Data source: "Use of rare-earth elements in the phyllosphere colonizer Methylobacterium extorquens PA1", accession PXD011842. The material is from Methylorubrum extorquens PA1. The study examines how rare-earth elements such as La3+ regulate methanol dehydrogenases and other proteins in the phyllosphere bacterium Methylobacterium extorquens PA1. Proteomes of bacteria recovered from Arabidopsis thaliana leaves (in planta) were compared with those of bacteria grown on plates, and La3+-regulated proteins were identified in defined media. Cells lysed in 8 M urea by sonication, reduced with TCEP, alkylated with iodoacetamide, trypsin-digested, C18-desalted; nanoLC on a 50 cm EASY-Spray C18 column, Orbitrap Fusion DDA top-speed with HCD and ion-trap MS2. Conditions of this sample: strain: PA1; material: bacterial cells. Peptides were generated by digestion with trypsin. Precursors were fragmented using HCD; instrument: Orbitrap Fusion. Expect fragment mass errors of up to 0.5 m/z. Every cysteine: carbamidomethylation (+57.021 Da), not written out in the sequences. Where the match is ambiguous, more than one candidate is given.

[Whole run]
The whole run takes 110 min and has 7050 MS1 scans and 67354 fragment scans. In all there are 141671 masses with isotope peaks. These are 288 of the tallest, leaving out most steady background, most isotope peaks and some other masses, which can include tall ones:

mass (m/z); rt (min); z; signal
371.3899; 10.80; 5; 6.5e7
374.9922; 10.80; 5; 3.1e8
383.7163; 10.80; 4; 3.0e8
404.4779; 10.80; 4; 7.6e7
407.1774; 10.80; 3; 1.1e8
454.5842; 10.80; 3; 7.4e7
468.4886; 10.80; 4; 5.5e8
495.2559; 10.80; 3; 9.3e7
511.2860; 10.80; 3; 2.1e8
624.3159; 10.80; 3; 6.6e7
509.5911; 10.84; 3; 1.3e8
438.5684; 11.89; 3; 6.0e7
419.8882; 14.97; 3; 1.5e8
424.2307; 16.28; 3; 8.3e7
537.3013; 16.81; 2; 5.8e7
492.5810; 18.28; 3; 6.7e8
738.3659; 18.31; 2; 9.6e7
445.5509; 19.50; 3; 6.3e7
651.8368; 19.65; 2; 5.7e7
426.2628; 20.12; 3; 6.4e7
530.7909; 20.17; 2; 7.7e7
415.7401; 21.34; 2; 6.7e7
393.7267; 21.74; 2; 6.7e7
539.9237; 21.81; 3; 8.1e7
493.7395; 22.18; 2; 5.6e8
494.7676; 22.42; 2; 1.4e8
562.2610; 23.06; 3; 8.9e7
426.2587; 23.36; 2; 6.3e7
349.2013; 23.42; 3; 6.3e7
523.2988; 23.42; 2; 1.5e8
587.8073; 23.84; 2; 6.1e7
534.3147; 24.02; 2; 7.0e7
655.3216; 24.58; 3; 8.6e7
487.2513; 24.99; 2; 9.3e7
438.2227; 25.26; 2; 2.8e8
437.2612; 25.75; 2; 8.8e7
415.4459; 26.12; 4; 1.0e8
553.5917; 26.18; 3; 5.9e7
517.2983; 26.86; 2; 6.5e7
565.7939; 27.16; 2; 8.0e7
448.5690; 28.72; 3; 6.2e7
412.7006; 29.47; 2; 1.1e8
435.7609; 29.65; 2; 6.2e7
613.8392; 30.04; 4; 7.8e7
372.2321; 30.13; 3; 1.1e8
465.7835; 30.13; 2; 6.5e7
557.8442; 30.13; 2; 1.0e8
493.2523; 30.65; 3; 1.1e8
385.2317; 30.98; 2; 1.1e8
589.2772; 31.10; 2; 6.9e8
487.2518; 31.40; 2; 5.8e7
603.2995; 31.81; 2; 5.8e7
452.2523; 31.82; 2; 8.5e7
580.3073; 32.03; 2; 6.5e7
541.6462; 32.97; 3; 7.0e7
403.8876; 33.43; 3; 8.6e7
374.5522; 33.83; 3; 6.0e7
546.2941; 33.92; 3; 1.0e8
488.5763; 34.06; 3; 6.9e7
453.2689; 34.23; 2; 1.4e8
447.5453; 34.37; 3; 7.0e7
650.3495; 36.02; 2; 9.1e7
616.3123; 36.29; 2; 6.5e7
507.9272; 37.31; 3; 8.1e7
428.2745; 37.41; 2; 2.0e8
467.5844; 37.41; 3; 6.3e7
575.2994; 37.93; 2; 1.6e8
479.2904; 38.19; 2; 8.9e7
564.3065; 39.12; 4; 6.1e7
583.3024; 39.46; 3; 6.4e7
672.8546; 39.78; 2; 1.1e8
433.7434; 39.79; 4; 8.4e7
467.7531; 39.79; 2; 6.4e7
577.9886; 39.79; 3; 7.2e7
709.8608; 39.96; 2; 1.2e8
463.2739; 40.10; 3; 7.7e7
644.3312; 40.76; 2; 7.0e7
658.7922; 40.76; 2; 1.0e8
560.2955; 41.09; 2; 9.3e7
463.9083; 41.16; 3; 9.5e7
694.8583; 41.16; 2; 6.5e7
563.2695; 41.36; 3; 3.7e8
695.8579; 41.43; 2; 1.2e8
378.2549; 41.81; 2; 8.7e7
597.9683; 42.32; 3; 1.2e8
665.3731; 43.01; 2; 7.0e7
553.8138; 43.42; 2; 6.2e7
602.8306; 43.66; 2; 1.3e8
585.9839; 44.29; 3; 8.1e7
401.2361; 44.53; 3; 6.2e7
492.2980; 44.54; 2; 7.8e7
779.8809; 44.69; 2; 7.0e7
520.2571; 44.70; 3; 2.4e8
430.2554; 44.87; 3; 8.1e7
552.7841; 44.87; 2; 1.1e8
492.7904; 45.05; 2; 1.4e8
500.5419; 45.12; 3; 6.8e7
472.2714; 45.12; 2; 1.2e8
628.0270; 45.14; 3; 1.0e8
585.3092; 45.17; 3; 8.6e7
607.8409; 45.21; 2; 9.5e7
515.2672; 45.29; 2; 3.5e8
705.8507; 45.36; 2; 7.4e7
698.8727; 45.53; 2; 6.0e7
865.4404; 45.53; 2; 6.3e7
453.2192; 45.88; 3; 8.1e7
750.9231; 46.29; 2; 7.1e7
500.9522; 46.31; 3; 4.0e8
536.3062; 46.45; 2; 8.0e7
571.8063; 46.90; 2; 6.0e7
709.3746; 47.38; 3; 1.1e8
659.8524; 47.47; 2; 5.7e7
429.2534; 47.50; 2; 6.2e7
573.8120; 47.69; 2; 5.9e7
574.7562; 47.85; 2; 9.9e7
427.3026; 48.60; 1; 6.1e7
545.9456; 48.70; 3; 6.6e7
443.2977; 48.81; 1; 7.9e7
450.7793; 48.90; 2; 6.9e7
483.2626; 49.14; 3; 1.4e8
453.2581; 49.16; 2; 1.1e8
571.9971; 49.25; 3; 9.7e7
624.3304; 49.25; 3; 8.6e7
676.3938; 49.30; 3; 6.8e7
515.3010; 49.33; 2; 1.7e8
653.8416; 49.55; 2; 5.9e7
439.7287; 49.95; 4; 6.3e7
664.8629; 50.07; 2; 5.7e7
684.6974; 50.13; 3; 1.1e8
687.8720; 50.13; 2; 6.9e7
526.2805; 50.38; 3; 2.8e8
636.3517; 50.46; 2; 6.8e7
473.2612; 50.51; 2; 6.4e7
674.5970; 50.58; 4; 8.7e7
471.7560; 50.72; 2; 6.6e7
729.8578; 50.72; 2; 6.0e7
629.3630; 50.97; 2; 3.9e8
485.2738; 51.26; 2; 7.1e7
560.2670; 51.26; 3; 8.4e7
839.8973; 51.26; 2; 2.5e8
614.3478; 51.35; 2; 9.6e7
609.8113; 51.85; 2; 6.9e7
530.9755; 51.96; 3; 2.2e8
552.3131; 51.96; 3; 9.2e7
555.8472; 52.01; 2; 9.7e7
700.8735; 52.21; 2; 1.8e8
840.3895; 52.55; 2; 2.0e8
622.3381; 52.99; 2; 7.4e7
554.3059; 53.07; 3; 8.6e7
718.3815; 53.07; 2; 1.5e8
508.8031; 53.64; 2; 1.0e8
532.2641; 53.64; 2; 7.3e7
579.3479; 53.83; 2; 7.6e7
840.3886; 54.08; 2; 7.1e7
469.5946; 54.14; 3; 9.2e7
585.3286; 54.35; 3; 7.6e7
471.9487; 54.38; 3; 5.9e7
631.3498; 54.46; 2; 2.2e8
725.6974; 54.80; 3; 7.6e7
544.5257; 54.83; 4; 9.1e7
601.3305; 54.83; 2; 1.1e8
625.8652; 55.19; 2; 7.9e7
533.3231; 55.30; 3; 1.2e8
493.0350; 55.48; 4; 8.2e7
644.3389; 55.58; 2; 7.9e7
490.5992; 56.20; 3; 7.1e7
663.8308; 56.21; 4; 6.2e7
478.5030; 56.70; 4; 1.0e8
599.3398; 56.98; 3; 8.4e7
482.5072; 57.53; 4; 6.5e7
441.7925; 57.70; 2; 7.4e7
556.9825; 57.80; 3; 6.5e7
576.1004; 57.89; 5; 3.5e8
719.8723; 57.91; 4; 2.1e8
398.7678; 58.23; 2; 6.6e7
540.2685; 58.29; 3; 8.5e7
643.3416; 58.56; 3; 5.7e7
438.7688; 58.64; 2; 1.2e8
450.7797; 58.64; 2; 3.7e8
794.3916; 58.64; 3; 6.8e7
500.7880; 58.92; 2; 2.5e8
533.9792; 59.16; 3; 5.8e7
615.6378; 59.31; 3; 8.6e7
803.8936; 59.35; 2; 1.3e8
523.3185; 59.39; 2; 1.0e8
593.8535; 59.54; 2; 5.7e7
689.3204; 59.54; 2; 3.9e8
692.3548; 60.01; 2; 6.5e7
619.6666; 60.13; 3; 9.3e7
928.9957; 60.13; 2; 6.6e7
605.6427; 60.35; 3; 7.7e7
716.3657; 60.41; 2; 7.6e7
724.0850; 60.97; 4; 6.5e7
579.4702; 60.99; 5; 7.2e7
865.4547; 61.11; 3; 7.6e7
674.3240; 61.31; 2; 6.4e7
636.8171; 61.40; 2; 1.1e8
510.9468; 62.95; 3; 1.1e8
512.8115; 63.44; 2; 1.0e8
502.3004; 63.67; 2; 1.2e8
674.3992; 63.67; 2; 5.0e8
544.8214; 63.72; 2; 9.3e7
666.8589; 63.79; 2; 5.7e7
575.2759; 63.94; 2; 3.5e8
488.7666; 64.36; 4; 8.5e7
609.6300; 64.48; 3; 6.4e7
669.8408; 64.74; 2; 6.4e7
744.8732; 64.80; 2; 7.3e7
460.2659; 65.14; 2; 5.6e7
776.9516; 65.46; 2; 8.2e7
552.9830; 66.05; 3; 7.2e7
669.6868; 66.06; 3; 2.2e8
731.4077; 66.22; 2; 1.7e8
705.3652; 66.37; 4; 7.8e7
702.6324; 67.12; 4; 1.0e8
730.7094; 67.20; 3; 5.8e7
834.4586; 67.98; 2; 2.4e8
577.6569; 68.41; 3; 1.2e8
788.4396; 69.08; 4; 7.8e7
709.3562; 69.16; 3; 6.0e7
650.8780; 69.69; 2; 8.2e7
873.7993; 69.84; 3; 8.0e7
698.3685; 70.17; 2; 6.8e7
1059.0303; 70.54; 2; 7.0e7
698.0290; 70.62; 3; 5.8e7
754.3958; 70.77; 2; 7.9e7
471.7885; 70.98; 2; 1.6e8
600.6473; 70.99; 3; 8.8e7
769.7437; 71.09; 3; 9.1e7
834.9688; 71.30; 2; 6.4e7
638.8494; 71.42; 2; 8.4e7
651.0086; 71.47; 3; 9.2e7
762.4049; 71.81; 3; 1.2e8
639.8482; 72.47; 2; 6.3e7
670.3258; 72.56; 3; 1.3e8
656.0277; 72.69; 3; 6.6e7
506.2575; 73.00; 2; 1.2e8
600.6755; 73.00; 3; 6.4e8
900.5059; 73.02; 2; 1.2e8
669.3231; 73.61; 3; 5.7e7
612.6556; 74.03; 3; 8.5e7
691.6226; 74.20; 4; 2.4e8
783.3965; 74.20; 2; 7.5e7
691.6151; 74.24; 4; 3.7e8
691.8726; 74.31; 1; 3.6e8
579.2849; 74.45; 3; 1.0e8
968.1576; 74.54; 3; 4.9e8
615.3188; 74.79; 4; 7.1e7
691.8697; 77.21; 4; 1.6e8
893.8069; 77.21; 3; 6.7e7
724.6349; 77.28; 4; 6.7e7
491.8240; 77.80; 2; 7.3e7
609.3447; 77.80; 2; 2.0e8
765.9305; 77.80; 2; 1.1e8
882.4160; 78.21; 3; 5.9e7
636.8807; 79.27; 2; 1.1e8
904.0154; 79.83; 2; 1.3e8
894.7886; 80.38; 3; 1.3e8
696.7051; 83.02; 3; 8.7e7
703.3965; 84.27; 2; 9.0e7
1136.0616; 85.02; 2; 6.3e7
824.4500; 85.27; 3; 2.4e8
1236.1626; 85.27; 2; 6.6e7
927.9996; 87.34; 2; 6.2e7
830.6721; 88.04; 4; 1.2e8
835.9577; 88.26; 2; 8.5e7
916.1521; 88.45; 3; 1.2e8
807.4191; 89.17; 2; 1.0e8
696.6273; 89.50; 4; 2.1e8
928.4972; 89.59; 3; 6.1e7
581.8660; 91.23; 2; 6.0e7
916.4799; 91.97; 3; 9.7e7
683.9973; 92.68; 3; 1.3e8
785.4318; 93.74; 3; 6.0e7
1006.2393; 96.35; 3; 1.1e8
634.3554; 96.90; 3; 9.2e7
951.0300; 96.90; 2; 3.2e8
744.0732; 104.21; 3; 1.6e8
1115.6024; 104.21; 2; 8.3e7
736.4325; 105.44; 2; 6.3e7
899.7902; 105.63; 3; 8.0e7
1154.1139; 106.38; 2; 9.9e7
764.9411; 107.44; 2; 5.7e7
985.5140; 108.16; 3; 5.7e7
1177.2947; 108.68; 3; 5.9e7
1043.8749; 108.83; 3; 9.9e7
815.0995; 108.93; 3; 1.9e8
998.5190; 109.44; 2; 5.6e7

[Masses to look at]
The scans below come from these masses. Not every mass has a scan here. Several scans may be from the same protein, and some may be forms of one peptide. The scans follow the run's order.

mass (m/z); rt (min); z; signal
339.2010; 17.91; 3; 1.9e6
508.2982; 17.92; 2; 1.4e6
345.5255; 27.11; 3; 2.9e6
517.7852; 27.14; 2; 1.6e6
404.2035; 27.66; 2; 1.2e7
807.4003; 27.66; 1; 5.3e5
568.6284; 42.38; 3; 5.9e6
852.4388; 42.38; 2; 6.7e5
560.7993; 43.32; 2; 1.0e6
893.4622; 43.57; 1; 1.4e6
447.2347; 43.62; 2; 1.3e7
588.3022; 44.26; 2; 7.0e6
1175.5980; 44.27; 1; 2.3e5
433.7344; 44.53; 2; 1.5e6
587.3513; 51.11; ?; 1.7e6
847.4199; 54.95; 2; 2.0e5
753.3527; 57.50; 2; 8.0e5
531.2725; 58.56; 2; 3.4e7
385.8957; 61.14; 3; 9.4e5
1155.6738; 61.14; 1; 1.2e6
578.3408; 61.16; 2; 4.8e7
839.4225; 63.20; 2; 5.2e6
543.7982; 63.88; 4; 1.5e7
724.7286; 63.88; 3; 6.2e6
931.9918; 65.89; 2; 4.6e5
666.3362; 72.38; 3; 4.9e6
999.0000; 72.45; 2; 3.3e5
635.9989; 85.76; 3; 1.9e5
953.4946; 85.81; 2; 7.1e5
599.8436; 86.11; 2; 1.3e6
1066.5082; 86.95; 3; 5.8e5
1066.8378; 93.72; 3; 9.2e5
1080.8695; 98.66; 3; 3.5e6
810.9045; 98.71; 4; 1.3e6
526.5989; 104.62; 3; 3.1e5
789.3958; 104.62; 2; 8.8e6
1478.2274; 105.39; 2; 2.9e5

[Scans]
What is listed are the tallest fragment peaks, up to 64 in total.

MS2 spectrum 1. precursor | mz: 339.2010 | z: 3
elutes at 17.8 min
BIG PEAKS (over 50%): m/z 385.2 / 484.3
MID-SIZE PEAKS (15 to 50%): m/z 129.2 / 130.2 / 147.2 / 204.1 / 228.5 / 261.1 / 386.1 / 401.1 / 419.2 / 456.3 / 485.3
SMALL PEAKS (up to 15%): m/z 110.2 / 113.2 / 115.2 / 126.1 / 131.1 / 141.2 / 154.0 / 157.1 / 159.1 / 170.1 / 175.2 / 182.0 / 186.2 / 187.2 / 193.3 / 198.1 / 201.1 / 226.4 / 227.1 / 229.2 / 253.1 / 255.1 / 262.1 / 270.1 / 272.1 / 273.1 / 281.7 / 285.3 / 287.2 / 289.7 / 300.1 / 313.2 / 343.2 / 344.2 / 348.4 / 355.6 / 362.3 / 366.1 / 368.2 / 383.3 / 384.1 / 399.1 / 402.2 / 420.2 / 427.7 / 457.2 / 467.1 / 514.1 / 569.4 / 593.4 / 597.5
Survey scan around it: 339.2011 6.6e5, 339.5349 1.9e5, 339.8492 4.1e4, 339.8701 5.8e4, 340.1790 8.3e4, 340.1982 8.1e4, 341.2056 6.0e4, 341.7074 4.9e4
Peptide call: IRDVIGTGGK
Estimated confidence: confident
Alternatives: none close
Matched peaks: y1-H2O (129.2), y1 (147.2), y2 (204.1), b2-NH3 (253.1), y3 (261.1), b2 (270.1), y4 (362.3), b3-NH3 (368.2), b3 (385.2), b3 isotope (386.1), y5 (419.2), y5 isotope (420.2), b4 (484.3), b4 isotope (485.3), b5 (597.5)

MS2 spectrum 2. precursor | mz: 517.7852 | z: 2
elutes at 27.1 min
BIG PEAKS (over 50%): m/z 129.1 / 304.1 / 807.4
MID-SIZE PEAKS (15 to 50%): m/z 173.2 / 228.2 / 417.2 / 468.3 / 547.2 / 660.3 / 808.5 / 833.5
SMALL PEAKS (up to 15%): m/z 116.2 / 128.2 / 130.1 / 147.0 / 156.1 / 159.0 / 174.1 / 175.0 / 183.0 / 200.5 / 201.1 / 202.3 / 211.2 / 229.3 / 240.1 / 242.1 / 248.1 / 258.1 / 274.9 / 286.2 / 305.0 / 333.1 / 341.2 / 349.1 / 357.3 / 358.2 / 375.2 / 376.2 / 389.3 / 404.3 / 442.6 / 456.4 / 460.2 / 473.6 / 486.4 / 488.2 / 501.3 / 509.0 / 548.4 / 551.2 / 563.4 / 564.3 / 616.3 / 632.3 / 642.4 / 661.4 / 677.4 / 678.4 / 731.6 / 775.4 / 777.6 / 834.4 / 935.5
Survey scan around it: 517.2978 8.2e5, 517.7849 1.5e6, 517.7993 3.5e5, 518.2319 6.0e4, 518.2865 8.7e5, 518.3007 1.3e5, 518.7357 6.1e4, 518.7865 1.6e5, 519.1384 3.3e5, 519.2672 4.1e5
Peptide call: VKFLGADER
Estimated confidence: confident
Alternatives: none close
Matched peaks: y1 (175.0), b2-NH3 (211.2), b2 (228.2), y2-H2O (286.2), y2 (304.1), b3-H2O (357.3), b3 (375.2), b3 isotope (376.2), y7++ (404.3), y8++ (468.3), b4 (488.2), y5 (547.2), b6 (616.3), y6-H2O (642.4), y6 (660.3), y6 isotope (661.4), y7 (807.4), y7 isotope (808.5), y8 (935.5)

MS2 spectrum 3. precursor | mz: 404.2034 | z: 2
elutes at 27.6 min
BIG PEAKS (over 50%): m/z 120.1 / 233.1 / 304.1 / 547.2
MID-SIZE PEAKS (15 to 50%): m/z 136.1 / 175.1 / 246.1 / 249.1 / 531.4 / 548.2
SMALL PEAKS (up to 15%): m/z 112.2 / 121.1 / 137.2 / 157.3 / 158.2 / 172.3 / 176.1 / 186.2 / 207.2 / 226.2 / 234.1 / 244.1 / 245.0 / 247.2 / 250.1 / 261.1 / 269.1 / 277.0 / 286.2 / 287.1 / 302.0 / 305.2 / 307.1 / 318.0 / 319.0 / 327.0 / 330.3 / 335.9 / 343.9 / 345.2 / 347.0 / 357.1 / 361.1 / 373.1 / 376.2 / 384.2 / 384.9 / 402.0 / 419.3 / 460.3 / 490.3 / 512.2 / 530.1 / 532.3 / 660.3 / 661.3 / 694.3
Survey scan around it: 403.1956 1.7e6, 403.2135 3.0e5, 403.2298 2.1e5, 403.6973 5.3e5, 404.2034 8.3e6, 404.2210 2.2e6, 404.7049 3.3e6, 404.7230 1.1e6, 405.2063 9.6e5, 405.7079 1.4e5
Relative to scan 2, the neutral mass is about 227.16 Da lighter. The peaks in common include scan 2's y1, y2, y5 and y6. Moved by the same mass: that scan's b4 to 261.1 (b2 here).
Peptide call: FLGADER
Estimated confidence: confident
Alternatives: none close
Matched peaks: y1-NH3 (158.2), y1 (175.1), a2 (233.1), b2-NH3 (244.1), b2 (261.1), y2-H2O (286.2), y2-NH3 (287.1), y2 (304.1), y4 (490.3), y5-NH3 (530.1), y5 (547.2), y5 isotope (548.2), y6 (660.3), y6 isotope (661.3)

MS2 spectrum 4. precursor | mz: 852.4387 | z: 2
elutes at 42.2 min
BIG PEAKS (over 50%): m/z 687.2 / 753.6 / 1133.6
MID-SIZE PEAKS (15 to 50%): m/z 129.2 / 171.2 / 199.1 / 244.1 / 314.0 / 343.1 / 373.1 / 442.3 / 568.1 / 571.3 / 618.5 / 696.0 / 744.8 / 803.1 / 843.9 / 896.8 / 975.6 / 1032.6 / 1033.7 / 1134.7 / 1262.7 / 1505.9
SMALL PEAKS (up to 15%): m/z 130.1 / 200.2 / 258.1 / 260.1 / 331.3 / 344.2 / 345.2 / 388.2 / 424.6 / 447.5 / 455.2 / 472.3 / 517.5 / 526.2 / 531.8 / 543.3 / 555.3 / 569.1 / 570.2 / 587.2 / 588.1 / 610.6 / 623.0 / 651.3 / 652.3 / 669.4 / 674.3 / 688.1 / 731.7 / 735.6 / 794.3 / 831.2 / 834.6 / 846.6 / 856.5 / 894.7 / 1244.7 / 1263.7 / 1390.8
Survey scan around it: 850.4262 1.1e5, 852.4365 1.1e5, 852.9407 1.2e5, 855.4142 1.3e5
Peptide call: VVDQETGEDLTEKLK
Estimated confidence: confident
Alternatives: none close
Matched peaks: y1-H2O (129.2), a2 (171.2), b2 (199.1), y2 (260.1), y3 (388.2), b4 (442.3), y4 (517.5), a5 (543.3), b5 (571.3), y5 (618.5), y11-H2O++ (623.0), y12++ (696.0), y13++ (753.6), y14++ (803.1), prec-H2O++ (843.9), y7 (846.6), y8 (975.6), y9 (1032.6), y9 isotope (1033.7), y10 (1133.6), y10 isotope (1134.7), y11-H2O (1244.7), y11 (1262.7), y11 isotope (1263.7), y12 (1390.8), y13 (1505.9)

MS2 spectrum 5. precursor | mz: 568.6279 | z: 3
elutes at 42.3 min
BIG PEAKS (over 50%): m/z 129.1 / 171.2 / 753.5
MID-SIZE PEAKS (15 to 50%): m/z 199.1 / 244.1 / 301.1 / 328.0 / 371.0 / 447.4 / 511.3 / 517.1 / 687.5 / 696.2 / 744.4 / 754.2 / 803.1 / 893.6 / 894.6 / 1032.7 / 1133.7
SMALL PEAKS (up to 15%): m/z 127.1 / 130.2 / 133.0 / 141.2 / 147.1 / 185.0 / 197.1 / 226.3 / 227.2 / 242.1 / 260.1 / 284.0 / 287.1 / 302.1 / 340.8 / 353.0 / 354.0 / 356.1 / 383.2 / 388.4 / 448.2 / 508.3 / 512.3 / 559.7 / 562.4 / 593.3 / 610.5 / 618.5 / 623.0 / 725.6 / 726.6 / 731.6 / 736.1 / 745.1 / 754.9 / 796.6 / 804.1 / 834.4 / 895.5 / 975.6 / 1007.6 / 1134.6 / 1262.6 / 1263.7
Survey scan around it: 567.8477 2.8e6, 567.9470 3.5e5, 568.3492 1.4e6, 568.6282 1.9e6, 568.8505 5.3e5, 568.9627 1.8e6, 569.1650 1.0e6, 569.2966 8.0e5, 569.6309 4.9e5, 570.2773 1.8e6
The same neutral mass as scan 4, at another charge and at about the same time. Recurring here: that scan's y5, y8, y9, y10, y11, y12++, y13++ and y14++.
Peptide call: VVDQETGEDLTEKLK
Estimated confidence: confident
Alternatives: none close
Matched peaks: y1-H2O (129.1), y1 (147.1), a2 (171.2), b2 (199.1), y2-H2O (242.1), y2 (260.1), b7-H2O++ (356.1), y3 (388.4), y9++ (517.1), y5 (618.5), y11-H2O++ (623.0), y12++ (696.2), y6 (731.6), y13-H2O++ (744.4), y13++ (753.5), y14++ (803.1), y8 (975.6), y9 (1032.7), y10 (1133.7), y10 isotope (1134.6), y11 (1262.6), y11 isotope (1263.7)

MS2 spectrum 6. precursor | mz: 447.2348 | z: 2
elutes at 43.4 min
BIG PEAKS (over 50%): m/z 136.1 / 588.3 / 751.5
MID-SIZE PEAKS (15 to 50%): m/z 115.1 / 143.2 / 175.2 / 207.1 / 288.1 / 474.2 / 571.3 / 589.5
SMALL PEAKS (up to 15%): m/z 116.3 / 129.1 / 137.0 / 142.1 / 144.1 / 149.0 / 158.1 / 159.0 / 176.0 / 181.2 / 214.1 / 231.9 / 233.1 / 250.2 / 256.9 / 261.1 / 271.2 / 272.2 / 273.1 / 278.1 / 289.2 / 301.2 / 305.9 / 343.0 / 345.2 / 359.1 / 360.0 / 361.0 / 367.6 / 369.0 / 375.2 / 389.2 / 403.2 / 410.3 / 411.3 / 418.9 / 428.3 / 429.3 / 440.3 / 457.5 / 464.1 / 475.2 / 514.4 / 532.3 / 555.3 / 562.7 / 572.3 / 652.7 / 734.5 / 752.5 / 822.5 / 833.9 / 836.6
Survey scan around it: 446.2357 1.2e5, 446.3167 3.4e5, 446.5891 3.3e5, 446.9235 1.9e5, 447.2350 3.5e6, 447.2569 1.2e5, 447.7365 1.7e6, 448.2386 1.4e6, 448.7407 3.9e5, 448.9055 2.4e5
Peptide call: AAYNWIR
Estimated confidence: confident
Alternatives: none close
Matched peaks: a2 (115.1), immonium Y (136.1), b2 (143.2), y1-NH3 (158.1), immonium W (159.0), y1 (175.2), a3 (278.1), b3-H2O or y2 (288.1), b4-NH3 (403.2), y3 (474.2), y3 isotope (475.2), y4-NH3 (571.3), y4-NH3 isotope (572.3), y4 (588.3), y4 isotope (589.5), y5 (751.5), y5 isotope (752.5), y6 (822.5)

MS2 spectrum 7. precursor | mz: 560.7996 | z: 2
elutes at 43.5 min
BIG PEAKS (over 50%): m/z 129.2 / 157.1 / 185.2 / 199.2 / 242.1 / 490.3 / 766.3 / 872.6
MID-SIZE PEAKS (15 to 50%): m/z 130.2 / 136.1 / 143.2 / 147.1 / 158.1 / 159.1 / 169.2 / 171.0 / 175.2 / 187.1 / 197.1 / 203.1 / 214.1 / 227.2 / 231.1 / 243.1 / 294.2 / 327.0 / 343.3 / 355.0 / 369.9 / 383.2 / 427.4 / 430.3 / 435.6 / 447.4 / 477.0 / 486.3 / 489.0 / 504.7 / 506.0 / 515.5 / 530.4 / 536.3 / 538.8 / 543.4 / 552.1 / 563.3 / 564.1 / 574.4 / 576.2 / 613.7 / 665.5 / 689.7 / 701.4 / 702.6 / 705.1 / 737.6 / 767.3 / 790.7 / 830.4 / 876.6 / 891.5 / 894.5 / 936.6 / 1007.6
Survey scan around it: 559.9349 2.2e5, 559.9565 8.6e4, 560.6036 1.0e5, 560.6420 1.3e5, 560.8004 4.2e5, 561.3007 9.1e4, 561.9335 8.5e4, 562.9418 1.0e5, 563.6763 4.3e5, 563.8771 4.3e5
Peptide call: IAGITEEIM[Oxidation]K
Estimated confidence: confident
Alternatives: none close
Matched peaks: y1 (147.1), a2 (157.1), b2 (185.2), a3 (214.1), b3 (242.1), y2 (294.2), y4 (536.3), prec-H2O++ (552.1), y5 (665.5), y6 (766.3), y6 isotope (767.3), y8 (936.6), y9 (1007.6)

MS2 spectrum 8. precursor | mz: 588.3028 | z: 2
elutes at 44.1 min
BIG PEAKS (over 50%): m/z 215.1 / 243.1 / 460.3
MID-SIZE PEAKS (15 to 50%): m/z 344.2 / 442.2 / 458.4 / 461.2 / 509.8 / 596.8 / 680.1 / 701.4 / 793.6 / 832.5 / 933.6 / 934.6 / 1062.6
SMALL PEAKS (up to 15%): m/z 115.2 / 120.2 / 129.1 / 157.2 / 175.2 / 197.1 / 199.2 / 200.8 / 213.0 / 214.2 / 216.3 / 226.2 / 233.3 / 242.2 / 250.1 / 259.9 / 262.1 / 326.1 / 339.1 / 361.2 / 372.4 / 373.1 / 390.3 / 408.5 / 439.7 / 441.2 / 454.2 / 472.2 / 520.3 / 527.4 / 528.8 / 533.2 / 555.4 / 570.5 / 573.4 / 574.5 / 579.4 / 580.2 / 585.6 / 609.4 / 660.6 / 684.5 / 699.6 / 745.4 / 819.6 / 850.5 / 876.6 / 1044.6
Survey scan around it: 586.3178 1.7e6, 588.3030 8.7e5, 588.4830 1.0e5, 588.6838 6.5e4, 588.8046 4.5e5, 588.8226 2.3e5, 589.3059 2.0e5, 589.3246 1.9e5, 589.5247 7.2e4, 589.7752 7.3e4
Peptide call: IETMQIPTDK
Estimated confidence: confident
Alternatives: none close
Matched peaks: y1-H2O (129.1), a2 (215.1), b2 (243.1), y2 (262.1), b3-H2O (326.1), b3 (344.2), y4-H2O (442.2), y4 (460.3), y4 isotope (461.2), y5-H2O (555.4), y5 (573.4), y5 isotope (574.5), prec-H2O++ (579.4), y6-NH3 (684.5), y6 (701.4), y7 (832.5), y8 (933.6), y8 isotope (934.6), y9-H2O (1044.6), y9 (1062.6)

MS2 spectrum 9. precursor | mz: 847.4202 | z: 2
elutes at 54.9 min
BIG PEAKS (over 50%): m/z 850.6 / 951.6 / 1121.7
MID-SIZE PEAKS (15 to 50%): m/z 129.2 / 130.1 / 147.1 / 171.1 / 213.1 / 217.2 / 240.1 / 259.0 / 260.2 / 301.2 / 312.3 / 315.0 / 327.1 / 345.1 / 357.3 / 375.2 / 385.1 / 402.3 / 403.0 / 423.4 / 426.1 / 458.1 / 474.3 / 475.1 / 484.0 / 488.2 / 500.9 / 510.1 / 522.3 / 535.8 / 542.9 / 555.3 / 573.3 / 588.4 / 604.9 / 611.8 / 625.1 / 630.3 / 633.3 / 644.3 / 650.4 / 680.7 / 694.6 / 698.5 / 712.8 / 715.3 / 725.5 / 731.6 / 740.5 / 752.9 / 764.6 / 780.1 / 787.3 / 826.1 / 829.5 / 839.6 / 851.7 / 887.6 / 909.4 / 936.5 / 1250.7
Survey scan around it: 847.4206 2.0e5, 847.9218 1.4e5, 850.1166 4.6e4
Peptide call: VAGSEEGITSLQM[Oxidation]DIK
Estimated confidence: confident
Alternatives: none close
Matched peaks: y1-H2O (129.2), y1 (147.1), b2 (171.1), y2 (260.2), y3-H2O (357.3), y3 (375.2), y4 (522.3), b6-H2O (555.3), b6 (573.3), b7 (630.3), y5 (650.4), y7 (850.6), y7 isotope (851.7), y8 (951.6), y10 (1121.7), y11 (1250.7)

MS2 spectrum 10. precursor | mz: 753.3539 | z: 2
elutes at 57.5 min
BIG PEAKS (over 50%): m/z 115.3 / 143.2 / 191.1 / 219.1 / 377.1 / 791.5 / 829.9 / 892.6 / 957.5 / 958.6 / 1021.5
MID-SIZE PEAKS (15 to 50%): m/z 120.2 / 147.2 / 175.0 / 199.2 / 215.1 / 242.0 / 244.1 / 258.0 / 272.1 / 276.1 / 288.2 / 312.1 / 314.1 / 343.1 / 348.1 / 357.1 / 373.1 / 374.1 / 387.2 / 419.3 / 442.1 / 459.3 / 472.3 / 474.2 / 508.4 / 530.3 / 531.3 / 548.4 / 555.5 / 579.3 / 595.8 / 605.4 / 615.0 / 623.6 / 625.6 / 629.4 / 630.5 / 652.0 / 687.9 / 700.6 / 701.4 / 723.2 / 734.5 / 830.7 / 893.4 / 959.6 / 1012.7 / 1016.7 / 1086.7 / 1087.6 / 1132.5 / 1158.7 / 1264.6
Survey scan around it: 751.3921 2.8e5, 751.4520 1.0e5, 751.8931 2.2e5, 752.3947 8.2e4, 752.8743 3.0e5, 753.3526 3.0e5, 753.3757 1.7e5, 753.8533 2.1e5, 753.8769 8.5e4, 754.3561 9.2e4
Peptide call: [Carbamyl]-VVDQETGEDLTEK
Estimated confidence: fairly confident
Alternatives: none close
Matched peaks: a1 (115.3), b1 (143.2), y1 (147.2), b2 (242.0), y2 (276.1), b3 (357.1), y3 (377.1), y4-H2O (472.3), y5 (605.4), y6 (734.5), y7 (791.5), y8 (892.6), y8 isotope (893.4), y9 (1021.5), y11 (1264.6)

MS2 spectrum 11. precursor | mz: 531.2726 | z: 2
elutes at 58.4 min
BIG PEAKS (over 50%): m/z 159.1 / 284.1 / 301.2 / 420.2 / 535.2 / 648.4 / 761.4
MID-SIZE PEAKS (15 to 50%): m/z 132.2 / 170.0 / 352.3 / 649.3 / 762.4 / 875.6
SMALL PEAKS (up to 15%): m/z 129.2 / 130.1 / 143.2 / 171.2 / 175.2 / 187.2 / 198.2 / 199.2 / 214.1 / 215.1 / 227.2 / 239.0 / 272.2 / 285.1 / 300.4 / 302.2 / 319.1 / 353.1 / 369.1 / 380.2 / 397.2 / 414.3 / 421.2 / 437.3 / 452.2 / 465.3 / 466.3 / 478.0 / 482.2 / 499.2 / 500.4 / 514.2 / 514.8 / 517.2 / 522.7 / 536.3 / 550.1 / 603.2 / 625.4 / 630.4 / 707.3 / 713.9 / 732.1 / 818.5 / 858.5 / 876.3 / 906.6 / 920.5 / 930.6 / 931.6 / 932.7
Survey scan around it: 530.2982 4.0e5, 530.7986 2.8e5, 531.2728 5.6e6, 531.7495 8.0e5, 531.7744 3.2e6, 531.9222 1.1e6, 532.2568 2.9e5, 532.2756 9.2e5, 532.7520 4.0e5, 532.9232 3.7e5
Peptide call: WNILDTGSR
Estimated confidence: confident
Alternatives: none close
Matched peaks: y1 (175.2), b2-NH3 (284.1), b2 (301.2), y3 (319.1), b3-NH3 (397.2), b3 (414.3), y4 (420.2), y4 isotope (421.2), y5-H2O (517.2), y5 (535.2), y5 isotope (536.3), y6-H2O (630.4), y6 (648.4), y6 isotope (649.3), y7 (761.4), y7 isotope (762.4), y8-NH3 (858.5), y8 (875.6)

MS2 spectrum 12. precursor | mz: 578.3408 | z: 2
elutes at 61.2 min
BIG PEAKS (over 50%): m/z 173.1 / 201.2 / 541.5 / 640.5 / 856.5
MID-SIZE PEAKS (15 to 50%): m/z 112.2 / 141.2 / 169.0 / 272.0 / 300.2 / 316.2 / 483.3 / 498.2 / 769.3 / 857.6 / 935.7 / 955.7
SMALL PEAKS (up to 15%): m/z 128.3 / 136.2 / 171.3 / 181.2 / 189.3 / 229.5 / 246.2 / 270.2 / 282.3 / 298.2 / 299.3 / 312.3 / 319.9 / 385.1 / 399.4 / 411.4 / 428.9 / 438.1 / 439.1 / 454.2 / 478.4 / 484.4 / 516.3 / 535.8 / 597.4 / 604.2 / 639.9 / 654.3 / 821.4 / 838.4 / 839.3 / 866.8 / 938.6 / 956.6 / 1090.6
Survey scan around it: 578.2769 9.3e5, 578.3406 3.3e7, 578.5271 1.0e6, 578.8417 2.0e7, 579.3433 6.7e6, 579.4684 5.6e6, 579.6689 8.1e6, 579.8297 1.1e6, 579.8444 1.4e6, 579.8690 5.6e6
Peptide call: SIVSEVGVLPR
Estimated confidence: confident
Alternatives: none close
Matched peaks: a2 (173.1), b2 (201.2), b3-H2O (282.3), b3 (300.2), y3 (385.1), y8++ (428.9), y9++ (478.4), b5-H2O (498.2), b5 (516.3), y5 (541.5), b6-H2O (597.4), y6 (640.5), b7-H2O (654.3), y7 (769.3), y8-H2O (838.4), y8-H2O isotope (839.3), y8 (856.5), y8 isotope (857.6), y9-NH3 (938.6), y9 (955.7), y9 isotope (956.6)

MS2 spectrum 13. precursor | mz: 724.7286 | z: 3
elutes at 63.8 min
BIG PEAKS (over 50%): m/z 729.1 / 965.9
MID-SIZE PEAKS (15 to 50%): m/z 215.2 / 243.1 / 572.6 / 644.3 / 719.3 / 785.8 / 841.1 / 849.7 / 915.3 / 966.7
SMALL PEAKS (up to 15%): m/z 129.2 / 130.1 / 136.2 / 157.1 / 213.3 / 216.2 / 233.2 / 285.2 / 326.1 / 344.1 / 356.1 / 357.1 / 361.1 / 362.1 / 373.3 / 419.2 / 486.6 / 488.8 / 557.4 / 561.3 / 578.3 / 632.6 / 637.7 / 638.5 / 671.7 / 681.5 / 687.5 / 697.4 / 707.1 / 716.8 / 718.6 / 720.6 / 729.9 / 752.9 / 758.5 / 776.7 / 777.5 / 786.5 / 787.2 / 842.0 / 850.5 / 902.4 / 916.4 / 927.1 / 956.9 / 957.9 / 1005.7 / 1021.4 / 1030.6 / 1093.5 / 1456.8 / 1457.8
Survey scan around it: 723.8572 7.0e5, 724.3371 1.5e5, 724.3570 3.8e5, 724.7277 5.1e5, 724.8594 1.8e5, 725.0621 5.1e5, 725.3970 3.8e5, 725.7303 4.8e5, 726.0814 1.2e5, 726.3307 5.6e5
Against scan 8, this peptide measures about 996.57 Da heavier. The peaks in common include that scan's b2 and b3. Shifted by that mass: scan 8's y4 to 1456.8 (y14 here).
Peptide call: IETMQIPTDKIRDVIGTGGK
Estimated confidence: confident
Alternatives: none close
Matched peaks: y1-H2O (129.2), a2 (215.2), b2 (243.1), b3-H2O (326.1), b3 (344.1), y5 (419.2), y11++ (572.6), y18+++ (644.3), y14++ (729.1), y15++ (785.8), y16++ (849.7), y9 (902.4), y17++ (915.3), y18++ (965.9), y19-H2O++ or y19-NH3++ (1021.4), y14 (1456.8), y14 isotope (1457.8)

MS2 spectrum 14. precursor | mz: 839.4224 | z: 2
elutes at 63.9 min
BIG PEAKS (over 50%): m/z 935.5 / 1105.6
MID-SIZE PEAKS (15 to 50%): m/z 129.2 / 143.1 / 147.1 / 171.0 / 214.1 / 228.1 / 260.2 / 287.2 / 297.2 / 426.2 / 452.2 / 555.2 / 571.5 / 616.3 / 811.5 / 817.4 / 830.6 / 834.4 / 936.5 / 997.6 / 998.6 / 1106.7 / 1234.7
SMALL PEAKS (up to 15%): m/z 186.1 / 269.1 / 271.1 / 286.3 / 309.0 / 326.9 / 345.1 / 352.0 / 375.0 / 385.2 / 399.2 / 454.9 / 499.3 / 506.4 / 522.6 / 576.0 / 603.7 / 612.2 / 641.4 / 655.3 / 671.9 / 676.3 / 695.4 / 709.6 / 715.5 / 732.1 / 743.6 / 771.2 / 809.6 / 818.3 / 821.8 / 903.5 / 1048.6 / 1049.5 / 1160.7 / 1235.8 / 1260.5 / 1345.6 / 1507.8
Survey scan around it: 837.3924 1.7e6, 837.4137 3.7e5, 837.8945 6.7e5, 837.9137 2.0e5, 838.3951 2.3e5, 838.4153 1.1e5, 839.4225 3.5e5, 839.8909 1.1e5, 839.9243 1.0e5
Compared with scan 9, the neutral mass is about 16.00 Da lighter. Recurring here: scan 9's b2, y1 and y2. Shifted by that mass: that scan's y4 to 506.4, y7 to 834.4, y8 to 935.5, y10 to 1105.6, y11 to 1234.7.
Peptide call: VAGSEEGITSLQMDIK
Estimated confidence: confident
Alternatives: none close
Matched peaks: y1-H2O (129.2), a2 (143.1), y1 (147.1), b2 (171.0), b3 (228.1), y2 (260.2), a4 (287.2), b4-H2O (297.2), b5-H2O (426.2), y4 (506.4), b6-H2O (555.2), b7-H2O (612.2), y5-H2O (616.3), y7-NH3 (817.4), y7-NH3 isotope (818.3), prec-H2O++ (830.6), y7 (834.4), y8 (935.5), y8 isotope (936.5), y9 (1048.6), y10 (1105.6), y10 isotope (1106.7), y11 (1234.7), y11 isotope (1235.8), y14 (1507.8)

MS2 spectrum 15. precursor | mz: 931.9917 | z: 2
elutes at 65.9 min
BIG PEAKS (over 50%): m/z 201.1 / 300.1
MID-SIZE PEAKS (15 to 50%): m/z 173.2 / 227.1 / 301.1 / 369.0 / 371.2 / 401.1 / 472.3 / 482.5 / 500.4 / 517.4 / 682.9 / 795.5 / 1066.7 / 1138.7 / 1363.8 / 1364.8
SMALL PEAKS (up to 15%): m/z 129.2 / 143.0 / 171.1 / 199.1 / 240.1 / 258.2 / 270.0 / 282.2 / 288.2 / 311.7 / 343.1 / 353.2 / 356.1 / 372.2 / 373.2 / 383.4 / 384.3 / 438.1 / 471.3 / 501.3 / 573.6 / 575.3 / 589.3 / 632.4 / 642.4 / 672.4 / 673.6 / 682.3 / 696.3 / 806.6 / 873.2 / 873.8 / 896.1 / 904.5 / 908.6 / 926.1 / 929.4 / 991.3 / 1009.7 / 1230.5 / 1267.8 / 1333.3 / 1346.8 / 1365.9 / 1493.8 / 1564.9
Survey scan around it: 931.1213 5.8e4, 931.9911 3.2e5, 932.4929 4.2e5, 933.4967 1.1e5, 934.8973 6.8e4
Peptide call: SIVAEPEAGTIYDGTIVK
Estimated confidence: confident
Alternatives: none close
Matched peaks: y1-H2O (129.2), a2 (173.2), b2 (201.1), b3-H2O (282.2), b3 (300.1), a4 (343.1), b4-H2O (353.2), b4 (371.2), b4 isotope (372.2), a5 (472.3), b5-H2O (482.5), b5 (500.4), b5 isotope (501.3), y5 (517.4), y6 (632.4), y13-H2O++ (673.6), y13++ (682.3), y7 (795.5), y8 (908.6), y9 (1009.7), y10 (1066.7), y13 (1363.8)

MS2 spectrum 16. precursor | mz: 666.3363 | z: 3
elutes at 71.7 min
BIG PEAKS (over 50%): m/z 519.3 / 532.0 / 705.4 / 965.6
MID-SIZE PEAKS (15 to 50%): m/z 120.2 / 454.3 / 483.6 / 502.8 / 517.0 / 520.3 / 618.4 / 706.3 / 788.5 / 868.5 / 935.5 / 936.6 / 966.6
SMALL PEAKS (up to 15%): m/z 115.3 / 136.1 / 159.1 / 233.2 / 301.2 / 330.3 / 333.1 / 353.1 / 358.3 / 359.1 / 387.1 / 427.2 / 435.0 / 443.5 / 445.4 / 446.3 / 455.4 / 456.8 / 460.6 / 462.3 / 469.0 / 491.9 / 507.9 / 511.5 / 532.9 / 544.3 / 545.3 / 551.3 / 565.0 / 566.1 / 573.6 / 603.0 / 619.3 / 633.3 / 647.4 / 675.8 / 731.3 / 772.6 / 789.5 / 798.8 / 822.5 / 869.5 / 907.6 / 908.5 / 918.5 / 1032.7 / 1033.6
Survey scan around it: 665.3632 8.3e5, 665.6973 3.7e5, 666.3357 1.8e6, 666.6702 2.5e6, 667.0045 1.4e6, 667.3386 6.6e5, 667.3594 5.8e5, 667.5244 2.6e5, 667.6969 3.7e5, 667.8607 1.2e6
Peptide call: FLLHYNFPPYSVGETGR
Estimated confidence: confident
Alternatives: none close
Matched peaks: immonium Y (136.1), a2 (233.2), y3 (333.1), y7++ (353.1), y8++ (435.0), y4 (462.3), y9++ (483.6), b8-H2O++ (507.9), b8++ (517.0), y5 (519.3), y5 isotope (520.3), y10++ (532.0), y6 (618.4), y6 isotope (619.3), y7 (705.4), b6 (788.5), y8 (868.5), y8 isotope (869.5), b7-NH3 (918.5), b7 (935.5), b7 isotope (936.6), y9 (965.6), y9 isotope (966.6), b8 (1032.7), b8 isotope (1033.6)

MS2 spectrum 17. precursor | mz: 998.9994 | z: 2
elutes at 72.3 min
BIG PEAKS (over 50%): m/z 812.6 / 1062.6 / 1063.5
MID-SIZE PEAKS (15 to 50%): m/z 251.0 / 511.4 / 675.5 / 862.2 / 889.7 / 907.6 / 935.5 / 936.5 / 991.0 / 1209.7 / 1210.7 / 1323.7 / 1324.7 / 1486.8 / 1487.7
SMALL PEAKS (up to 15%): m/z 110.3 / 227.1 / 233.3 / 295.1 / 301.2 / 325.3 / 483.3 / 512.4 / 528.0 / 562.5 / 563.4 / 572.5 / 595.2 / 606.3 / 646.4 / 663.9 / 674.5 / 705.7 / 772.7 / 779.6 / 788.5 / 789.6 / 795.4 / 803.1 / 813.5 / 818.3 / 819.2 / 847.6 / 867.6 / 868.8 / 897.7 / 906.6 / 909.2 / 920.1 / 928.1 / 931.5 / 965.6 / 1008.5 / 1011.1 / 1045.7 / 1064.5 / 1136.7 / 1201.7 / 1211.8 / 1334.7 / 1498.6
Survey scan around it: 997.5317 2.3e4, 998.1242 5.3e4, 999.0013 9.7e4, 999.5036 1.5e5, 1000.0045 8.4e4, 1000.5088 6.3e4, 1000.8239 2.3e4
Same neutral mass as scan 16, in a different charge state. Shared peaks include scan 16's b6, b7 and y9.
Peptide call: FLLHYNFPPYSVGETGR
Estimated confidence: confident
Alternatives: none close
Matched peaks: immonium H (110.3), a2 (233.3), y9++ or a4 (483.3), b4 (511.4), b4 isotope (512.4), a5 (646.4), b5 (674.5), b6 (788.5), y14++ (812.6), a7 (907.6), b7 (935.5), b7 isotope (936.5), y9 (965.6), y10 (1062.6), y10 isotope (1063.5), y11 (1209.7), y12 (1323.7), y13 (1486.8), y13 isotope (1487.7)

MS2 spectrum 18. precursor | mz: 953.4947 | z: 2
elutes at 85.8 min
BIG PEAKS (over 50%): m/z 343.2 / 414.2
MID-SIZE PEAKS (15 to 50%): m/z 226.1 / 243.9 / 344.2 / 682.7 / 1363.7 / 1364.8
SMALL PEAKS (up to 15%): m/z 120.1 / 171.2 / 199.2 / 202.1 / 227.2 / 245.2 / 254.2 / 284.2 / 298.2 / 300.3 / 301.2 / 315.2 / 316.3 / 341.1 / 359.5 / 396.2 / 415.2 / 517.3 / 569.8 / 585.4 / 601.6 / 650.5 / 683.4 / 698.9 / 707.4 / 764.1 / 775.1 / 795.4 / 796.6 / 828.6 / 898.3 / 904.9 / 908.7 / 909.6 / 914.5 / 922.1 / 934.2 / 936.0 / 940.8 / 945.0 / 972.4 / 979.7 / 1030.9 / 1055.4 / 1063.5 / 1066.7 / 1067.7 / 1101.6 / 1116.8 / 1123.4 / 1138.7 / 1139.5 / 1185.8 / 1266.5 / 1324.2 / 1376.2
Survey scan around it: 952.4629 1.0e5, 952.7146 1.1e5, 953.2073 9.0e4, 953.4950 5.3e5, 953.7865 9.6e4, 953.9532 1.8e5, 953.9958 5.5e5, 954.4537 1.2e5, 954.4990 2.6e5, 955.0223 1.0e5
Relative to scan 15, the neutral mass is about 43.01 Da heavier. Shared peaks include scan 15's y5, y7, y10, y13 and y13++. Moved by the same mass: scan 15's b2 to 243.9, b3 to 343.2, b4 to 414.2.
Peptide call: [Carbamyl]-SIVAEPEAGTIYDGTIVK
Estimated confidence: fairly confident
Alternatives: none close
Matched peaks: b2-H2O (226.1), b2 (243.9), a3 (315.2), b3 (343.2), b4-H2O (396.2), b4 (414.2), b4 isotope (415.2), y5 (517.3), y13++ (682.7), y7 (795.4), y10 (1066.7), y12 (1266.5), y13 (1363.7), y13 isotope (1364.8)

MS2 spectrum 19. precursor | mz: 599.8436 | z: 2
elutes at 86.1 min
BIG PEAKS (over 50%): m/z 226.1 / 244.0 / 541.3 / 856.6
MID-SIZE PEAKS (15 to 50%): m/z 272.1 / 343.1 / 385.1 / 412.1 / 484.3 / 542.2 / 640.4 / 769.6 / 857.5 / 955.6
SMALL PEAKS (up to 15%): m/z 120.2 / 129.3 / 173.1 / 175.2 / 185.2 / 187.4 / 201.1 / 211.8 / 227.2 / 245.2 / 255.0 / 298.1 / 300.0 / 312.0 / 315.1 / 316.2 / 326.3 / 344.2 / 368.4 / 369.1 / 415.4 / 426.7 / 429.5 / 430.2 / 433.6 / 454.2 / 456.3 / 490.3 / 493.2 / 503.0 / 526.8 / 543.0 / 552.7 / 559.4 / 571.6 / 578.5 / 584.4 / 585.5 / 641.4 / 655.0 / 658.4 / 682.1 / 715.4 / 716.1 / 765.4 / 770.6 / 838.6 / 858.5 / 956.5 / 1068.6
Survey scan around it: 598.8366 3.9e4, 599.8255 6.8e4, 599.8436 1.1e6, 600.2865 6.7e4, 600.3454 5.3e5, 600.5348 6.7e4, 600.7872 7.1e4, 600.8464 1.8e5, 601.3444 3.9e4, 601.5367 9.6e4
Compared with scan 12, the neutral mass is about 43.01 Da heavier. Recurring here: scan 12's y3, y5, y6, y7, y8 and y9. Moved by the same mass: that scan's b2 to 244.0, b3 to 343.1, b5 to 559.4.
Peptide call: [Carbamyl]-SIVSEVGVLPR
Estimated confidence: fairly confident
Alternatives: none close
Matched peaks: y1 (175.2), b2-H2O (226.1), b2 (244.0), y2-NH3 (255.0), y2 (272.1), a3 (315.1), b3 (343.1), y3 (385.1), b4-H2O (412.1), b4 (430.2), y4 (484.3), y5 (541.3), y5 isotope (542.2), b5 (559.4), y6 (640.4), y6 isotope (641.4), b6 (658.4), b7 (715.4), y7 (769.6), y7 isotope (770.6), y8 (856.6), y8 isotope (857.5), y9 (955.6), y9 isotope (956.5), y10 (1068.6)

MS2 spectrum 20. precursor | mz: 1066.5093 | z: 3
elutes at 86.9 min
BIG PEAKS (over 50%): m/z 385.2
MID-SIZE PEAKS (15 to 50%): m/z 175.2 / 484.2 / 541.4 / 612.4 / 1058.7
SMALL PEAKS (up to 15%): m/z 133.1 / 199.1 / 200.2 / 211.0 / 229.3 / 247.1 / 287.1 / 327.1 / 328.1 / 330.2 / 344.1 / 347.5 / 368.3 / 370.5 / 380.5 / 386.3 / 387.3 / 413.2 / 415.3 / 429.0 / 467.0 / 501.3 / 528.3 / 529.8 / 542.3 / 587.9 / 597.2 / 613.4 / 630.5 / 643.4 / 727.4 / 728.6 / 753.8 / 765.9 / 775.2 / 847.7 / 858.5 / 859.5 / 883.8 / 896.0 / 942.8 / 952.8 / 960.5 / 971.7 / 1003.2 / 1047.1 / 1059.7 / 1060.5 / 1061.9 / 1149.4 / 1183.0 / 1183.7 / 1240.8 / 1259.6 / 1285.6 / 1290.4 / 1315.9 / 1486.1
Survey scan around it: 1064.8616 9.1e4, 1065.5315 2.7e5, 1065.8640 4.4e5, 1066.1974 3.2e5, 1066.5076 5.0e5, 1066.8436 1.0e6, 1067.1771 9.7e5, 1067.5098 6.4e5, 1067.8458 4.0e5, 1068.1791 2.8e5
Peptide call: VVSEITESNGSSSMASVCGGSLSLMDAGVPLR
Estimated confidence: fairly confident
Alternatives: none close
Matched peaks: y1 (175.2), b2 (199.1), y3-NH3 (368.3), y3 (385.2), y3 isotope (386.3), b4 (415.3), y4 (484.2), b5 (528.3), y10++ (529.8), y5 (541.4), y5 isotope (542.3), y6 (612.4), y6 isotope (613.4), y7 (727.4), y7 isotope (728.6), y8 (858.5), y9 (971.7), y10 (1058.7), y10 isotope (1059.7), b13-H2O (1259.6), y13 (1315.9)

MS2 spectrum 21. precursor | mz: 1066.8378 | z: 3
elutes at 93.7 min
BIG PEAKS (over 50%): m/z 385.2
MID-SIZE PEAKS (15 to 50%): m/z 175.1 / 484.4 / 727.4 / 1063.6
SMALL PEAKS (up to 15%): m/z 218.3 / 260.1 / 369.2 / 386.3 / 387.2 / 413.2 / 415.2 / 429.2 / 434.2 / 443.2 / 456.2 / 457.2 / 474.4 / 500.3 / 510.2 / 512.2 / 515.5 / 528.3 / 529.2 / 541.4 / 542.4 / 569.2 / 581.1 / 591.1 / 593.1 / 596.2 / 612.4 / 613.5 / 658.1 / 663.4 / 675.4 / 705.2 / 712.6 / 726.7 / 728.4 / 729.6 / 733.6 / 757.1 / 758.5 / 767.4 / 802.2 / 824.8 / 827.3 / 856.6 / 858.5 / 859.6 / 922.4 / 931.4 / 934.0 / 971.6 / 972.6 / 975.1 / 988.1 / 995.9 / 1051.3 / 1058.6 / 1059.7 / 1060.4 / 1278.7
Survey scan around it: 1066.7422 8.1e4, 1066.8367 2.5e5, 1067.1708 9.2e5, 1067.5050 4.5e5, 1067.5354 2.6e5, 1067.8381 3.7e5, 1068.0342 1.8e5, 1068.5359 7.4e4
Against scan 20, this peptide measures about 0.99 Da heavier. The peaks in common include scan 20's y3, y4, y5, y6, y7, y8, y9 and y10.
Peptide call: VVSEITESN[Deamidated]GSSSMASVCGGSLSLMDAGVPLR
Estimated confidence: fairly confident
Alternatives: none close
Matched peaks: y1 (175.1), y3 (385.2), y3 isotope (386.3), b4 (415.2), y4 (484.4), b5 (528.3), y5 (541.4), y6 (612.4), y6 isotope (613.5), y7 (727.4), y7 isotope (728.4), b7 (758.5), y8 (858.5), y8 isotope (859.6), y9 (971.6), y10 (1058.6), y10 isotope (1059.7), b13 (1278.7)

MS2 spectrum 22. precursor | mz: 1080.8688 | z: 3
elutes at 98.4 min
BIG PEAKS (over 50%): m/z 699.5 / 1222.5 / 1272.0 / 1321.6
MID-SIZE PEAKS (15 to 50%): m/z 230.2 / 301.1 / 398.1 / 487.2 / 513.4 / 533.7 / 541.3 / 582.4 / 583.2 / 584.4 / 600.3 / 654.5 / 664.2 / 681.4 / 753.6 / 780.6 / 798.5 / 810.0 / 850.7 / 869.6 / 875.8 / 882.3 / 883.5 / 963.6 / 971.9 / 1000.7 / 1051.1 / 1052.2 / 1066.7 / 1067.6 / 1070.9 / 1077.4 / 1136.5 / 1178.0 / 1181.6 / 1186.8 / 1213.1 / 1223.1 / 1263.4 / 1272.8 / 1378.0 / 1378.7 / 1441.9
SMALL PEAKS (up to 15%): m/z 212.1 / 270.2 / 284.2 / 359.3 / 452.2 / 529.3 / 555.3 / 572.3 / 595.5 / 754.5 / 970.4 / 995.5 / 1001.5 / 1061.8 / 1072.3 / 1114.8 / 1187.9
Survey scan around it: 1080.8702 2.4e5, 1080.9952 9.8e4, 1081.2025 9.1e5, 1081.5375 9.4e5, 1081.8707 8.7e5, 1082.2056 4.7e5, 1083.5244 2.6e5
Peptide call: GETQALVVATLGTGEDEQFIDALEGTYKER
Estimated confidence: confident
Alternatives: none close
Matched peaks: b3-H2O (270.2), b5 (487.2), b6-H2O (582.4), y4 (595.5), b6 (600.3), b7-H2O (681.4), b7 (699.5), y6 (753.6), y6 isotope (754.5), b8-H2O (780.6), b8 (798.5), b9 (869.6), y7 (882.3), b10 (970.4), y8 (995.5), y17++ (1000.7), y18++ (1051.1), y9 (1066.7), y9 isotope (1067.6), b22-H2O++ (1114.8), y20++ (1136.5), y10 (1181.6), y21++ (1186.8), y22++ (1222.5), y23++ (1272.0), y24++ (1321.6), y25++ (1378.0), y12 (1441.9)

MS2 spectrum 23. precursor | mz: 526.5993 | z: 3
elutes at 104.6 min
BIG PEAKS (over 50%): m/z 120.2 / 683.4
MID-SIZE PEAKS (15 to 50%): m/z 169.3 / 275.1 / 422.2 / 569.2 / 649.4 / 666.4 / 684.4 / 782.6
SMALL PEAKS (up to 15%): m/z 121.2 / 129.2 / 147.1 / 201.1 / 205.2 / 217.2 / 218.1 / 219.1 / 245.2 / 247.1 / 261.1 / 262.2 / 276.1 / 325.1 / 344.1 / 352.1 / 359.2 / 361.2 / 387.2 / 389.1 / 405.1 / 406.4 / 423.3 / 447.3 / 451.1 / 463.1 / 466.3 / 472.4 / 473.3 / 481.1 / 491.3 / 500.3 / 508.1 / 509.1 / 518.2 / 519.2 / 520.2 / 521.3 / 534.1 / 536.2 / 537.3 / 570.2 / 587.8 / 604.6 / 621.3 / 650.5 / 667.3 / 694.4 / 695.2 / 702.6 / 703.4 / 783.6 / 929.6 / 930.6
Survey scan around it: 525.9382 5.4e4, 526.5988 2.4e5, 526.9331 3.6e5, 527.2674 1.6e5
Peptide call: IMEFGAFVNFFGAK
Estimated confidence: confident
Alternatives: none close
Matched peaks: immonium F (120.2), y1 (147.1), y2-NH3 (201.1), a2 (217.2), b2 (245.2), y3 (275.1), y4 (422.2), y4 isotope (423.3), b4 (521.3), y5 (569.2), y5 isotope (570.2), a6 (621.3), b6 (649.4), b6 isotope (650.5), y6-NH3 (666.4), y6 (683.4), y6 isotope (684.4), y7 (782.6), y8 (929.6), y8 isotope (930.6)

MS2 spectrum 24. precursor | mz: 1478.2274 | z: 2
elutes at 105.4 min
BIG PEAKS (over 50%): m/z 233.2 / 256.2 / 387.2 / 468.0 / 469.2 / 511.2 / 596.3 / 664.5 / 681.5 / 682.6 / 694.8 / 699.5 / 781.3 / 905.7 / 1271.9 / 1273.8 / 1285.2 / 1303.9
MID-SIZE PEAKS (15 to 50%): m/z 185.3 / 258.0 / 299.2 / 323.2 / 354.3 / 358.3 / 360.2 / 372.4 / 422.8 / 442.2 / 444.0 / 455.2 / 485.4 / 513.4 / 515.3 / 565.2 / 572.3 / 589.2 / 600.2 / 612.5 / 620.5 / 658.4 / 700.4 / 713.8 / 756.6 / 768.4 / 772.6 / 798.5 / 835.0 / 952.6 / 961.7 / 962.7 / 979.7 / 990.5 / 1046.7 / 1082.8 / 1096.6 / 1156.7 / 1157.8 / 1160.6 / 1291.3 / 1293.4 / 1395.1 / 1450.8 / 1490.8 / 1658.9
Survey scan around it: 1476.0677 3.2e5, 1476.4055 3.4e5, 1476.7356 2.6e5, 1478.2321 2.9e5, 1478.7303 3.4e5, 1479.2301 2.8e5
Against scan 22, this peptide measures about 285.14 Da lighter. Shared peaks include that scan's b6, b7 and b8. Shifted by that mass: scan 22's y6 to 468.0 (y4 here), y9 to 781.3 (y7 here), y12 to 1156.7 (y10 here).
Peptide call: GETQALVVATLGTGEDEQFIDALEGTYK
Estimated confidence: tentative
Alternatives: none close
Matched peaks: y4 (468.0), b6 (600.2), b7 (699.5), b7 isotope (700.4), y7 (781.3), b8 (798.5), y10 (1156.7)

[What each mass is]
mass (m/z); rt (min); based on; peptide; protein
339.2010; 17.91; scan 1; IRDVIGTGGK; pnp
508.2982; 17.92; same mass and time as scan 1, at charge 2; IRDVIGTGGK; pnp
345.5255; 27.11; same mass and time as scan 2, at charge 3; VKFLGADER; pnp
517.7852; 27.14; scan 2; VKFLGADER; pnp
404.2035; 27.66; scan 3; FLGADER; pnp
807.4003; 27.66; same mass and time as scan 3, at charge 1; FLGADER; pnp
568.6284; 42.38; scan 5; VVDQETGEDLTEKLK; pnp
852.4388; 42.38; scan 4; VVDQETGEDLTEKLK; pnp
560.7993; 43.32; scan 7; IAGITEEIM[Oxidation]K; pnp
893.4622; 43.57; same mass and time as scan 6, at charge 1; AAYNWIR; pnp
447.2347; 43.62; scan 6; AAYNWIR; pnp
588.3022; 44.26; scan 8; IETMQIPTDK; pnp
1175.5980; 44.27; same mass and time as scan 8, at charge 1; IETMQIPTDK; pnp
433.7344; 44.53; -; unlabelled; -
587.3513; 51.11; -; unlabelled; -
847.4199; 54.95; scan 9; VAGSEEGITSLQM[Oxidation]DIK; pnp
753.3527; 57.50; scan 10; [Carbamyl]-VVDQETGEDLTEK; pnp
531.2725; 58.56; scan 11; WNILDTGSR; pnp
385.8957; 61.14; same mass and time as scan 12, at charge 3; SIVSEVGVLPR; pnp
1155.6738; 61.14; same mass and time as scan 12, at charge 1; SIVSEVGVLPR; pnp
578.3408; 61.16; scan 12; SIVSEVGVLPR; pnp
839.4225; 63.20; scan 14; VAGSEEGITSLQMDIK; pnp
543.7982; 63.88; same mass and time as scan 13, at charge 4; IETMQIPTDKIRDVIGTGGK; pnp
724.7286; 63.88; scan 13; IETMQIPTDKIRDVIGTGGK; pnp
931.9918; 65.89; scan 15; SIVAEPEAGTIYDGTIVK; pnp
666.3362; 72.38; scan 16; FLLHYNFPPYSVGETGR; pnp
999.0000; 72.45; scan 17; FLLHYNFPPYSVGETGR; pnp
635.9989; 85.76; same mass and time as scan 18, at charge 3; [Carbamyl]-SIVAEPEAGTIYDGTIVK; pnp
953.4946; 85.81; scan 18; [Carbamyl]-SIVAEPEAGTIYDGTIVK; pnp
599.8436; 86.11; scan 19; [Carbamyl]-SIVSEVGVLPR; pnp
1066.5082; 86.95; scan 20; VVSEITESNGSSSMASVCGGSLSLMDAGVPLR; pnp
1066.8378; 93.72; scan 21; VVSEITESN[Deamidated]GSSSMASVCGGSLSLMDAGVPLR; pnp
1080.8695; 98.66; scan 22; GETQALVVATLGTGEDEQFIDALEGTYKER; pnp
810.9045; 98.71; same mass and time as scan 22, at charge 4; GETQALVVATLGTGEDEQFIDALEGTYKER; pnp
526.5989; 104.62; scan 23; IMEFGAFVNFFGAK; pnp
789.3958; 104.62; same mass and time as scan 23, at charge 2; IMEFGAFVNFFGAK; pnp
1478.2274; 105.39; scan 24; GETQALVVATLGTGEDEQFIDALEGTYK (uncertain); pnp, if the peptide is right

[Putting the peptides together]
- Scans 1, 2, 3, 4, 5, 6, 7, 8, 9, 10, 11, 12, 13, 14, 15, 16, 17, 18, 19, 20, 21, 22 and 23: 17 peptides of Polyribonucleotide nucleotidyltransferase (pnp, A9W8P8, Methylorubrum extorquens). These scans cover residues 308-316, 327-337, 347-393, 428-459, 496-521, 556-575, 608-646, 675-683 and 692-706 of its 745 residues. Scan 24 may belong here too.